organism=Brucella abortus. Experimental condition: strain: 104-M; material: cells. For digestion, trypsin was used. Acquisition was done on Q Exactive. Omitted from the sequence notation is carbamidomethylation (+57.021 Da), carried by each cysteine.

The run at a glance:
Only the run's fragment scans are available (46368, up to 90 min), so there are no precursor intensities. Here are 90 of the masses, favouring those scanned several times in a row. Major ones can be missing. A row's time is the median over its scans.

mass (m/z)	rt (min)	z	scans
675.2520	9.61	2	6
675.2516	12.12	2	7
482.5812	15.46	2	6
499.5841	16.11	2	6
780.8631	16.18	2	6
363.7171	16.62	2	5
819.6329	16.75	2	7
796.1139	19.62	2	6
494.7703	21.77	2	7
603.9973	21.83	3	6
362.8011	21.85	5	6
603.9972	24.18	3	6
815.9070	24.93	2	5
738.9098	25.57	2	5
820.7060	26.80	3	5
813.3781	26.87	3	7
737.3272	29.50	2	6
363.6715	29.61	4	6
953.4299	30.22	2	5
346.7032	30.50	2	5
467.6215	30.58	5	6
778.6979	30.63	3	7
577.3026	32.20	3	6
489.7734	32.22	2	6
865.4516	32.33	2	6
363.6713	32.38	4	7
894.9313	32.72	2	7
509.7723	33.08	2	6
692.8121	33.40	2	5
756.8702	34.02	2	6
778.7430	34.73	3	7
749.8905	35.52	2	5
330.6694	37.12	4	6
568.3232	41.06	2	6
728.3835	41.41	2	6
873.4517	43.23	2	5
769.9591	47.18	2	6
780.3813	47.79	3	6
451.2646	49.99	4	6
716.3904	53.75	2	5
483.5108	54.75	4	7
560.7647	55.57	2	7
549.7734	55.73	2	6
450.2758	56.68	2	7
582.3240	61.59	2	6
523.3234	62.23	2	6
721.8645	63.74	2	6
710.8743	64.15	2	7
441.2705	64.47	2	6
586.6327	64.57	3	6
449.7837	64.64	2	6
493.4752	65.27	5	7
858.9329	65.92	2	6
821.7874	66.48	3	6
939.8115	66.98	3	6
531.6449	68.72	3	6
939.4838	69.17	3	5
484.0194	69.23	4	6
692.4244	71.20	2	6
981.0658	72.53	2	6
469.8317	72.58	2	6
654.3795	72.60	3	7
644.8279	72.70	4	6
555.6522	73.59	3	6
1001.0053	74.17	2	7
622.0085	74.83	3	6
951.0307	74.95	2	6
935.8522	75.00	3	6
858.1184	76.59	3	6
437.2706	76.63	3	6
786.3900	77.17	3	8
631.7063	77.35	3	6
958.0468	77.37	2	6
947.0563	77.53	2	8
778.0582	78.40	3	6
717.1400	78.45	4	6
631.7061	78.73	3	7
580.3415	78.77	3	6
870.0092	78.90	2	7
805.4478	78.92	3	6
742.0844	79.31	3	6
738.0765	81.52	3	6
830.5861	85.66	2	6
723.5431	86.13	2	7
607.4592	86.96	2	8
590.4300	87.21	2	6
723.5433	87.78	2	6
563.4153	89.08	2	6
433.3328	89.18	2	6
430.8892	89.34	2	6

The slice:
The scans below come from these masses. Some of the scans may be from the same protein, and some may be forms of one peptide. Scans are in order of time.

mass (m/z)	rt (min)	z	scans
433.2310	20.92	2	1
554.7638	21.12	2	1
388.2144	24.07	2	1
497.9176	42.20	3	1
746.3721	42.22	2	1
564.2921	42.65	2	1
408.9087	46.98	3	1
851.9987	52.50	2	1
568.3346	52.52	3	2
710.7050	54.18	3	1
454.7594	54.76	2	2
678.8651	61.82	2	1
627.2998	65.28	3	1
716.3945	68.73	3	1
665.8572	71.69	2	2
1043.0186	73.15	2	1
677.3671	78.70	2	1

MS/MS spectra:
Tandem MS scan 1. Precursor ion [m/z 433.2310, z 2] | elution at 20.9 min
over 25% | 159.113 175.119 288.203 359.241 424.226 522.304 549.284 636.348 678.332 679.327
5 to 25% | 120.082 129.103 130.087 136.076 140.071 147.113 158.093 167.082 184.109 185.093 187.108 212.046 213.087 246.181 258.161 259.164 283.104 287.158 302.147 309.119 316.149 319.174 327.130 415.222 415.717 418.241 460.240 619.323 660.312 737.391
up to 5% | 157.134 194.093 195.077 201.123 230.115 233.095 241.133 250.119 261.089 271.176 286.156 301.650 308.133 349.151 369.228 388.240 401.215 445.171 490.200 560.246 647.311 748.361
Interpreted peaks:
* 175.119 = y(1) +R
* 288.203 = y(2) +I
* 359.241 = y(3) +A
* 522.304 = y(4) +Y
* 636.348 = y(5) +N
* 737.391 = y(6) +T
* 230.115 = b(2) +QT
* 158.093 = y(1)-17
* 271.176 = y(2)-17
* 619.323 = y(5)-17
* 213.087 = b(2)-17
* 327.130 = b(3)-17
* 560.246 = b(5)-18
* 424.226 = parent-18(2+)
* 349.151 = NYA internal
* 136.076 = imm Y
Peptide call: QTNYAIR
How sure: 99%
Could also be: none
Likely interfering peptide: SVEMVGSR, 2+, precursor 432.72. Ions: b(2) 187.108, b(3) 316.149, y(3) 319.174, y(4) 418.241, y(5) 549.284

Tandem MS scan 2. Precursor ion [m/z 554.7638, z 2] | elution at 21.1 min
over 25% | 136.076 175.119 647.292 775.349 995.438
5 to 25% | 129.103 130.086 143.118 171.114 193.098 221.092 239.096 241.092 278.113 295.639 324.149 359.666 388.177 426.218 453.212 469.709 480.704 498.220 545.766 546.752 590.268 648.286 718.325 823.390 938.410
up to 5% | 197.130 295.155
Interpreted peaks:
* 175.119 = y(1) +R
* 453.212 = y(3) +YD
* 590.268 = y(4) +H
* 647.292 = y(5) +G
* 324.149 = y(5)(2+)
* 718.325 = y(6) +A
* 359.666 = y(6)(2+)
* 775.349 = y(7) +G
* 388.177 = y(7)(2+)
* 938.410 = y(8) +Y
* 469.709 = y(8)(2+)
* 995.438 = y(9) +G
* 498.220 = y(9)(2+)
* 171.114 = b(2) +LG
* 143.118 = a(2)
* 545.766 = parent-18(2+)
* 193.098 = GY-28 internal
* 221.092 = GY internal
* 278.113 = GYG internal
* 136.076 = imm Y
Peptide call: LGYGAGHYDR
How sure: 99%
Could also be: none

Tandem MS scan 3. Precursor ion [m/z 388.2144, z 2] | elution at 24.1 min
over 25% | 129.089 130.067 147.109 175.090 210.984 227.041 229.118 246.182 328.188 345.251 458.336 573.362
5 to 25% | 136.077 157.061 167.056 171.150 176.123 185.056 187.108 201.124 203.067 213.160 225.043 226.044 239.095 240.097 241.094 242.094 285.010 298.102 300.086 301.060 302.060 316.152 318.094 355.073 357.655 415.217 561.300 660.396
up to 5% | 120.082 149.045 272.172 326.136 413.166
Interpreted peaks:
* 246.182 = y(2) +VK
* 345.251 = y(3) +V
* 458.336 = y(4) +L
* 573.362 = y(5) +D
* 660.396 = y(6) +S
* 203.067 = b(2) +DS
* 318.094 = b(3) +D
* 185.056 = b(2)-18
* 300.086 = b(3)-18
* 413.166 = b(4)-18
* 316.152 = SDL internal
* 328.188 = DLV internal
* 415.217 = SDLV internal
Peptide call: DSDLVVK
How sure: 99%
Could also be: none

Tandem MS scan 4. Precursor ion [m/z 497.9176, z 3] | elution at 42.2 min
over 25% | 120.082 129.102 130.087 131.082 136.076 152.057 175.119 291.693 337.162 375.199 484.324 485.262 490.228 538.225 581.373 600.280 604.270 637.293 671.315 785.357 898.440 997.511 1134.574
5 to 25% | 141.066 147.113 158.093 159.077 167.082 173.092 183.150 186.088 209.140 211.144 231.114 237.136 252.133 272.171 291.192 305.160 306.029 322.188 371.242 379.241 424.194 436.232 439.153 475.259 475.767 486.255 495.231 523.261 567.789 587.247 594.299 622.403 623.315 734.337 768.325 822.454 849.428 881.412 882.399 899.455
Interpreted peaks:
* 175.119 = y(1) +R
* 322.188 = y(2) +F
* 600.280 = y(4) +DY
* 671.315 = y(5) +A
* 785.357 = y(6) +N
* 898.440 = y(7) +L
* 997.511 = y(8) +V
* 1134.574 = y(9) +H
* 567.789 = y(9)(2+)
* 159.077 = b(2) +AS
* 495.231 = b(5) +AQH
* 594.299 = b(6) +V
* 158.093 = y(1)-17
* 305.160 = y(2)-17
* 768.325 = y(6)-17
* 881.412 = y(7)-17
* 141.066 = b(2)-18
* 131.082 = a(2)
* 186.088 = NA internal
* 209.140 = HV-28 internal
* 237.136 = HV internal
* 337.162 = AQH internal
* 424.194 = SAQH internal
* 436.232 = AQHV internal
* 120.082 = imm F
* 136.076 = imm Y
Peptide call: ASAQHVLNADYFR
How sure: 99%
Could also be: none

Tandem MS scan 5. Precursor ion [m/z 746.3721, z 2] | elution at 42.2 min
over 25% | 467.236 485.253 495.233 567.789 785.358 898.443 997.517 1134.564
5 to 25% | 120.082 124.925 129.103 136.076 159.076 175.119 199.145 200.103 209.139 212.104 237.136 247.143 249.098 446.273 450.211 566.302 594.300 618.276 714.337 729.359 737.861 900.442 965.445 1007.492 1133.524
Same neutral mass as scan 4, in a different charge state and at about the same time. The peaks in common include scan 4's b(5), b(6), y(1), y(6), y(7), y(8), y(9) and y(9)(2+).
Interpreted peaks:
* 175.119 = y(1) +R
* 485.253 = y(3) +YF
* 785.358 = y(6) +NAD
* 898.443 = y(7) +L
* 997.517 = y(8) +V
* 1134.564 = y(9) +H
* 567.789 = y(9)(2+)
* 159.076 = b(2) +AS
* 495.233 = b(5) +AQH
* 594.300 = b(6) +V
* 1007.492 = b(10)
* 212.104 = b(3)-18
* 467.236 = a(5)
* 566.302 = a(6)
* 737.861 = parent-17(2+)
* 200.103 = AQ internal
* 209.139 = HV-28 internal
* 237.136 = HV internal
* 120.082 = imm F
* 136.076 = imm Y
Peptide call: ASAQHVLNADYFR
How sure: 99%
Could also be: none

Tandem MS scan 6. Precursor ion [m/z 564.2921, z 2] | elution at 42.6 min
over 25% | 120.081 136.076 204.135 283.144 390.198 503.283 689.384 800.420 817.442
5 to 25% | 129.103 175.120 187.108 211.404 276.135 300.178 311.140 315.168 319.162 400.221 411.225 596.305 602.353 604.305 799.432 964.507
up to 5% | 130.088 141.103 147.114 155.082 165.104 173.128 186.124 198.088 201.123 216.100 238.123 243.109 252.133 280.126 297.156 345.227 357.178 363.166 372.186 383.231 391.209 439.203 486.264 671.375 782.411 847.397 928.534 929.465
Interpreted peaks:
* 147.114 = y(1) +K
* 204.135 = y(2) +G
* 319.162 = y(3) +D
* 390.198 = y(4) +A
* 503.283 = y(5) +L
* 602.353 = y(6) +V
* 689.384 = y(7) +S
* 817.442 = y(8) +Q
* 964.507 = y(9) +F
* 311.140 = b(2) +YF
* 439.203 = b(3) +Q
* 129.103 = y(1)-18
* 130.088 = y(1)-17
* 186.124 = y(2)-18
* 187.108 = y(2)-17
* 372.186 = y(4)-18
* 671.375 = y(7)-18
* 799.432 = y(8)-18
* 800.420 = y(8)-17
* 400.221 = y(8)-18(2+)
* 283.144 = a(2)
* 198.088 = QS-18 internal
* 216.100 = QS internal
* 276.135 = FQ internal
* 297.156 = QSV-18 internal
* 315.168 = QSV internal
* 357.178 = LADG internal
* 363.166 = FQS internal
* 120.081 = imm F
* 136.076 = imm Y
Peptide call: YFQSVLADGK
How sure: 99%
Could also be: none

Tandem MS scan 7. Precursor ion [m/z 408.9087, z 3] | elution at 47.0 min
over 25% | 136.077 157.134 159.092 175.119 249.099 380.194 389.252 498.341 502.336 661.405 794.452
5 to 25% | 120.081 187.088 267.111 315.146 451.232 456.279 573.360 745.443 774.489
Interpreted peaks:
* 175.119 = y(1) +R
* 498.341 = y(4) +PLI
* 661.405 = y(5) +Y
* 774.489 = y(6) +I
* 456.279 = y(7)(2+) +H
* 451.232 = b(4)
* 157.134 = a(2)
* 249.099 = EH-18 internal
* 267.111 = EH internal
* 380.194 = IEH internal
* 136.077 = imm Y
Peptide call: AIEHIYPLIR
How sure: 99%
Could also be: none

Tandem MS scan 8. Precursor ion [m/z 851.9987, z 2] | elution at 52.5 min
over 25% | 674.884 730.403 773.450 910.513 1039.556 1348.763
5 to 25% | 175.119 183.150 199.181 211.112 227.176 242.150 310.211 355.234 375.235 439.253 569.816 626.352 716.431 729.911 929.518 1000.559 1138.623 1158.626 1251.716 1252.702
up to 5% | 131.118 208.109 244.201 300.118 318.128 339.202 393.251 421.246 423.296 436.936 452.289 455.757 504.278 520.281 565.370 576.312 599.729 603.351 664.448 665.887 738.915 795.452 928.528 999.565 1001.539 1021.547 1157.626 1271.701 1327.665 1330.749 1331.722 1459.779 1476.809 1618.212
Interpreted peaks:
* 175.119 = y(1) +R
* 375.235 = y(3) +TV
* 504.278 = y(4) +E
* 603.351 = y(5) +V
* 716.431 = y(6) +L
* 773.450 = y(7) +G
* 910.513 = y(8) +H
* 455.757 = y(8)(2+)
* 1039.556 = y(9) +E
* 520.281 = y(9)(2+)
* 1138.623 = y(10) +V
* 569.816 = y(10)(2+)
* 1251.716 = y(11) +L
* 626.352 = y(11)(2+)
* 1348.763 = y(12) +P
* 674.884 = y(12)(2+)
* 1476.809 = y(13) +Q
* 738.915 = y(13)(2+)
* 795.452 = y(14)(2+) +L
* 227.176 = b(2) +IL
* 355.234 = b(3) +Q
* 452.289 = b(4) +P
* 565.370 = b(5) +L
* 664.448 = b(6) +V
* 1021.547 = y(9)-18
* 1330.749 = y(12)-18
* 1331.722 = y(12)-17
* 665.887 = y(12)-18(2+)
* 1459.779 = y(13)-17
* 729.911 = y(13)-18(2+)
* 730.403 = y(13)-17(2+)
* 199.181 = a(2)
* 242.150 = LQ internal
* 310.211 = PLV internal
* 339.202 = LQP internal
* 439.253 = PLVE internal
* 576.312 = PLVEH internal
Peptide call: ILQPLVEHGLVETVR
How sure: 99%
Could also be: none
Likely interfering peptide: TSEILSAAGVTPTALNR, 2+, precursor 850.97. Ions: b(3) 318.128, y(9) 928.528, y(10) 999.565, y(12) 1157.626

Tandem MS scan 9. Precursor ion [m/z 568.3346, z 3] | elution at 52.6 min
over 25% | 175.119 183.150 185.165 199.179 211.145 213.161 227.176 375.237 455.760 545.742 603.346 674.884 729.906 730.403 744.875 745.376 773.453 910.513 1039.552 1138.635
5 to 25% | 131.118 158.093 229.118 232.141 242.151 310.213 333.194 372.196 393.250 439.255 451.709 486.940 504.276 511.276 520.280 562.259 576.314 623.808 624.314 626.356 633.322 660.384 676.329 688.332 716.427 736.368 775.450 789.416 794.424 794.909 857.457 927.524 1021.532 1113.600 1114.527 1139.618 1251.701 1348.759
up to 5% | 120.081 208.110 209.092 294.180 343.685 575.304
The same neutral mass as scan 8, at another charge and at about the same time. Recurring here: scan 8's y(8)(2+), y(9), y(9)(2+), y(10), y(11), y(11)(2+), y(12) and y(12)(2+).
Interpreted peaks:
* 175.119 = y(1) +R
* 375.237 = y(3) +TV
* 504.276 = y(4) +E
* 603.346 = y(5) +V
* 716.427 = y(6) +L
* 773.453 = y(7) +G
* 910.513 = y(8) +H
* 455.760 = y(8)(2+)
* 1039.552 = y(9) +E
* 520.280 = y(9)(2+)
* 1138.635 = y(10) +V
* 1251.701 = y(11) +L
* 626.356 = y(11)(2+)
* 1348.759 = y(12) +P
* 674.884 = y(12)(2+)
* 227.176 = b(2) +IL
* 158.093 = y(1)-17
* 1021.532 = y(9)-18
* 511.276 = y(9)-18(2+)
* 729.906 = y(13)-18(2+)
* 730.403 = y(13)-17(2+)
* 199.179 = a(2)
* 183.150 = PL-28 internal
* 185.165 = LV-28 internal
* 211.145 = PL internal
* 213.161 = LV internal
* 229.118 = VE internal
* 242.151 = LQ internal
* 310.213 = PLV internal
* 439.255 = PLVE internal
* 576.314 = PLVEH internal
Peptide call: ILQPLVEHGLVETVR
How sure: 99%
Could also be: none

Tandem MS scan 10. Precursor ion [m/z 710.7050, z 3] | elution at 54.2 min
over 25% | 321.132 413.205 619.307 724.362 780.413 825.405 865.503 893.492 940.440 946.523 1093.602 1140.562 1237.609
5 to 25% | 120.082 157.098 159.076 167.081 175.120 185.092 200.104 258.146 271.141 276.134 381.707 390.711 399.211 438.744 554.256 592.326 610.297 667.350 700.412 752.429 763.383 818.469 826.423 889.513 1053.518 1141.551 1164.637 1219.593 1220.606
Interpreted peaks:
* 175.120 = y(1) +R
* 554.256 = y(4) +YTD
* 667.350 = y(5) +L
* 724.362 = y(6) +G
* 825.405 = y(7) +T
* 413.205 = y(7)(2+)
* 940.440 = y(8) +D
* 1053.518 = y(9) +L
* 1140.562 = y(10) +S
* 1237.609 = y(11) +P
* 619.307 = y(11)(2+)
* 399.211 = b(3) +QNR
* 780.413 = b(7)
* 390.711 = b(7)(2+)
* 893.492 = b(8) +I
* 1219.593 = y(11)-18
* 610.297 = y(11)-18(2+)
* 592.326 = b(5)-17
* 763.383 = b(7)-17
* 381.707 = b(7)-18(2+)
* 438.744 = b(8)-17(2+)
* 865.503 = a(8)
* 157.098 = PS-28 internal
* 167.081 = PS-18 internal
* 185.092 = PS internal
* 1220.606 = y(11)-18 13C
Peptide call: QNRPLGNIPSLDTGLYTDR
How sure: 99%
Could also be: none
Likely interfering peptide: SAVAFGAGALITTSR, 2+, precursor 711.39. Ions: b(2) 159.076, b(3) 258.146, y(8) 818.469, y(9) 889.513, y(11) 1093.602, y(12) 1164.637

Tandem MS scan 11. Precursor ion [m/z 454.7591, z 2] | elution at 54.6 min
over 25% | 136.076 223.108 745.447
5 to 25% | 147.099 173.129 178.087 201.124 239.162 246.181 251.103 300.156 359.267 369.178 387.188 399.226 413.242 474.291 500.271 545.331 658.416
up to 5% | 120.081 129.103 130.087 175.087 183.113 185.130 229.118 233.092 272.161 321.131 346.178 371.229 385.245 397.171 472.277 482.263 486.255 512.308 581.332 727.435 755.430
Interpreted peaks:
* 246.181 = y(2) +VK
* 359.267 = y(3) +L
* 474.291 = y(4) +D
* 545.331 = y(5) +A
* 658.416 = y(6) +I
* 745.447 = y(7) +S
* 251.103 = b(2) +YS
* 129.103 = y(1)-18
* 130.087 = y(1)-17
* 727.435 = y(7)-18
* 233.092 = b(2)-18
* 346.178 = b(3)-18
* 223.108 = a(2)
* 173.129 = SI-28 internal
* 183.113 = SI-18 internal
* 185.130 = IA internal
* 201.124 = SI internal
* 229.118 = DL internal
* 272.161 = SIA internal
* 300.156 = IAD internal
* 387.188 = SIAD internal
* 399.226 = ADLV internal
* 413.242 = IADL internal
* 136.076 = imm Y
Peptide call: YSIADLVK
How sure: 99%
Could also be: none

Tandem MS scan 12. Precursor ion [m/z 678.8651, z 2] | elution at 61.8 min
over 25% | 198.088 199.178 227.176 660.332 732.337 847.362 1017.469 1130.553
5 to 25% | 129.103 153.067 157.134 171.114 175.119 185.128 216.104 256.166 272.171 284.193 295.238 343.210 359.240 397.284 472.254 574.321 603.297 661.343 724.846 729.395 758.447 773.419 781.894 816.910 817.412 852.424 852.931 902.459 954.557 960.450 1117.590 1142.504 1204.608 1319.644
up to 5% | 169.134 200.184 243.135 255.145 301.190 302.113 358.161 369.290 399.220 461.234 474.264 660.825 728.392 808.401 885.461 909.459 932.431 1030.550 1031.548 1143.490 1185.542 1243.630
Interpreted peaks:
* 175.119 = y(1) +R
* 272.171 = y(2) +P
* 343.210 = y(3) +A
* 472.254 = y(4) +E
* 603.297 = y(5) +M
* 732.337 = y(6) +E
* 847.362 = y(7) +D
* 960.450 = y(8) +L
* 1017.469 = y(9) +G
* 1130.553 = y(10) +L
* 1243.630 = y(11) +L
* 227.176 = b(2) +LL
* 397.284 = b(4) +LG
* 255.145 = y(2)-17
* 358.161 = y(6)-17(2+)
* 199.178 = a(2)
* 171.114 = LG internal
Peptide call: LLLGLDEMEAPR
How sure: 99%
Could also be: none

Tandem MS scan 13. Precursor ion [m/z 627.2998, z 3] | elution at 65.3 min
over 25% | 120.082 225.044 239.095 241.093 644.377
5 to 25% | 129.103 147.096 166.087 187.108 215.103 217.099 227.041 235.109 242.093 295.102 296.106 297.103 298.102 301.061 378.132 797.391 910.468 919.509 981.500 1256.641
Interpreted peaks:
* 797.391 = y(6)
* 910.468 = y(7) +L
* 981.500 = y(8) +A
* 1256.641 = y(11) +SST
* 378.132 = b(3) +FDD
* 129.103 = y(1)-18
* 187.108 = y(3)-17(2+)
* 235.109 = a(2)
* 215.103 = DV internal
* 120.082 = imm F
Peptide call: FDDVFSSTALMEFDKK
How sure: 90%
Could also be: none

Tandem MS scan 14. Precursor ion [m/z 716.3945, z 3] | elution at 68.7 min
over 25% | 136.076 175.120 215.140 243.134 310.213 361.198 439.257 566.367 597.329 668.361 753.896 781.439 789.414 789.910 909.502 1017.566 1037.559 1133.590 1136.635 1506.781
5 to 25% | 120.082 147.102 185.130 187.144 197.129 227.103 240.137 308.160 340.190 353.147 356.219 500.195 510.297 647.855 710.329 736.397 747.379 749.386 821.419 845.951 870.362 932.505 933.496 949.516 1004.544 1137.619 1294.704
Interpreted peaks:
* 175.120 = y(1) +R
* 361.198 = y(2) +W
* 597.329 = y(4) +HV
* 668.361 = y(5) +A
* 909.502 = y(7) +QL
* 1037.559 = y(8) +Q
* 1136.635 = y(9) +V
* 1294.704 = y(11) +GT
* 647.855 = y(11)(2+)
* 1506.781 = y(13) +PD
* 753.896 = y(13)(2+)
* 789.414 = y(14)(2+) +A
* 845.951 = y(15)(2+) +I
* 243.134 = b(2) +LE
* 356.219 = b(3) +L
* 439.257 = b(4)-18
* 215.140 = a(2)
* 185.130 = IA internal
* 789.910 = y(14)(2+) 13C
Peptide call: LELTIAPDGTVQQLAHVWR
How sure: 99%
Could also be: none

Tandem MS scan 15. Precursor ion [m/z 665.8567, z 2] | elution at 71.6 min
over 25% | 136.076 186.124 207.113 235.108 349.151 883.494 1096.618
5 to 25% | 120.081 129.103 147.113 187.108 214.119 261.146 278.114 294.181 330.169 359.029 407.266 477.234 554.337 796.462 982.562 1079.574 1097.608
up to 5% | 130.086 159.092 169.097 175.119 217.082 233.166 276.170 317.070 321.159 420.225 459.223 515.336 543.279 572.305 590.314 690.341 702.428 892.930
Interpreted peaks:
* 147.113 = y(1) +K
* 294.181 = y(2) +F
* 407.266 = y(3) +L
* 554.337 = y(4) +F
* 796.462 = y(6) +EL
* 883.494 = y(7) +S
* 982.562 = y(8) +V
* 235.108 = b(2) +AY
* 349.151 = b(3) +N
* 129.103 = y(1)-18
* 130.086 = y(1)-17
* 276.170 = y(2)-18
* 1079.574 = y(9)-17
* 207.113 = a(2)
* 321.159 = a(3)
* 169.097 = VS-18 internal
* 186.124 = NV-28 internal
* 187.108 = VS internal
* 214.119 = NV internal
* 217.082 = SE internal
* 278.114 = YN internal
* 330.169 = SEL internal
* 477.234 = SELF internal
* 120.081 = imm F
* 136.076 = imm Y
Peptide call: AYNVSELFLFK
How sure: 99%
Could also be: none

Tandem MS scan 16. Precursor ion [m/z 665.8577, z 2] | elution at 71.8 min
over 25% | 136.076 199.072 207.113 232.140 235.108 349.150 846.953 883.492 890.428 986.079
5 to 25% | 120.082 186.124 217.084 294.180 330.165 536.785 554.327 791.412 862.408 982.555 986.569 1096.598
Same precursor as scan 15 and at about the same time. Shared peaks include scan 15's b(2), b(3), y(2), y(4), y(7) and y(8).
Interpreted peaks:
* 294.180 = y(2) +FK
* 554.327 = y(4) +FL
* 883.492 = y(7) +SEL
* 982.555 = y(8) +V
* 1096.598 = y(9) +N
* 235.108 = b(2) +AY
* 349.150 = b(3) +N
* 207.113 = a(2)
* 330.165 = SEL internal
* 120.082 = imm F
* 136.076 = imm Y
Peptide call: AYNVSELFLFK
How sure: 99%
Could also be: none

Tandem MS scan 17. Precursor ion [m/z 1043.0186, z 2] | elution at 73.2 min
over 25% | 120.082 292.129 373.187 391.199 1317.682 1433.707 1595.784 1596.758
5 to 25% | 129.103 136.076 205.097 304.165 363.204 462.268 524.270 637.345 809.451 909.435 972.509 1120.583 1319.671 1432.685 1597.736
Interpreted peaks:
* 524.270 = y(4)
* 637.345 = y(5) +I
* 809.451 = y(7) +TA
* 972.509 = y(8) +Y
* 1317.682 = y(11) +PTF
* 1432.685 = y(12) +D
* 1595.784 = y(13) +Y
* 391.199 = b(4)
* 129.103 = y(1)-18
* 373.187 = b(4)-18
* 363.204 = a(4)
* 205.097 = FG internal
* 292.129 = SFG internal
* 304.165 = FGV internal
* 120.082 = imm F
* 136.076 = imm Y
Peptide call: VSFGVYDPTFYTAIDYVK
How sure: 90%
Could also be: none

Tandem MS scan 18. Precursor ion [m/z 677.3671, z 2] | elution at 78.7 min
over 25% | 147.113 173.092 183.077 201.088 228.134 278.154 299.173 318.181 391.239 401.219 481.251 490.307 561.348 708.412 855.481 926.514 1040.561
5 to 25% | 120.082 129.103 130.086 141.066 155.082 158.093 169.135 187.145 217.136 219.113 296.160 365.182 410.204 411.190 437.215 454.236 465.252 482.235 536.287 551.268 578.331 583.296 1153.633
Interpreted peaks:
* 147.113 = y(1) +K
* 278.154 = y(2) +M
* 391.239 = y(3) +L
* 490.307 = y(4) +V
* 561.348 = y(5) +A
* 708.412 = y(6) +F
* 855.481 = y(7) +F
* 926.514 = y(8) +A
* 1040.561 = y(9) +N
* 201.088 = b(2) +EA
* 129.103 = y(1)-18
* 130.086 = y(1)-17
* 183.077 = b(2)-18
* 296.160 = b(3)-18
* 410.204 = b(4)-18
* 411.190 = b(4)-17
* 173.092 = a(2)
* 219.113 = AF internal
* 228.134 = LN internal
* 299.173 = ALN internal
* 318.181 = FAV internal
* 465.252 = FFAV internal
* 120.082 = imm F
Peptide call: EALNAFFAVLMK
How sure: 99%
Could also be: none

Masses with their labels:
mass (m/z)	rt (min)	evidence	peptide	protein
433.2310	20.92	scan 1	QTNYAIR	RrF2 family protein (Q577W2)
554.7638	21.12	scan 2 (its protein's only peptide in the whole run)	LGYGAGHYDR	5-formyltetrahydrofolate cyclo-ligase (Q57BF7) (rests on one peptide)
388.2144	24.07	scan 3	DSDLVVK	DUF1007 family protein (Q579Y7)
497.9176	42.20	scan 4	ASAQHVLNADYFR	BruAb1_2042
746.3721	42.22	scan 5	ASAQHVLNADYFR	BruAb1_2042
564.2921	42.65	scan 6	YFQSVLADGK	DUF1007 family protein (Q579Y7)
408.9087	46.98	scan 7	AIEHIYPLIR	BruAb1_2042
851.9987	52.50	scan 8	ILQPLVEHGLVETVR	RrF2 family protein (Q577W2)
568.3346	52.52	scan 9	ILQPLVEHGLVETVR	RrF2 family protein (Q577W2)
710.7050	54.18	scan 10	QNRPLGNIPSLDTGLYTDR	BruAb1_2042
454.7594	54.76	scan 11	YSIADLVK	RrF2 family protein (Q577W2)
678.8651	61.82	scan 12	LLLGLDEMEAPR	RrF2 family protein (Q577W2)
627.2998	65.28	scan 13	FDDVFSSTALMEFDKK	DUF1007 family protein (Q579Y7)
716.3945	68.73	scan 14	LELTIAPDGTVQQLAHVWR	DUF1007 family protein (Q579Y7)
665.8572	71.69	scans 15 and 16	AYNVSELFLFK	RrF2 family protein (Q577W2)
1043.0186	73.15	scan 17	VSFGVYDPTFYTAIDYVK	DUF1007 family protein (Q579Y7)
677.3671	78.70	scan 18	EALNAFFAVLMK	RrF2 family protein (Q577W2)

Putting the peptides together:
- Scans 1, 8, 9, 11, 12, 15, 16 and 18: 6 peptides of RrF2 family protein (BruAb2_0662, Q577W2). These scans cover residues 6-12, 33-58, 113-132 and 139-150 of its 153 residues.
- Scans 3, 6, 13, 14 and 17: 5 peptides of DUF1007 family protein (BruAb2_0096, Q579Y7). These scans cover residues 44-78, 104-113 and 152-176 of its 234 residues.
- Scans 4, 5, 7 and 10: 3 peptides of Putative pyruvate, phosphate dikinase regulatory protein (BruAb1_2042, Q57AJ1). These scans cover residues 37-46, 112-124 and 211-229 of its 279 residues.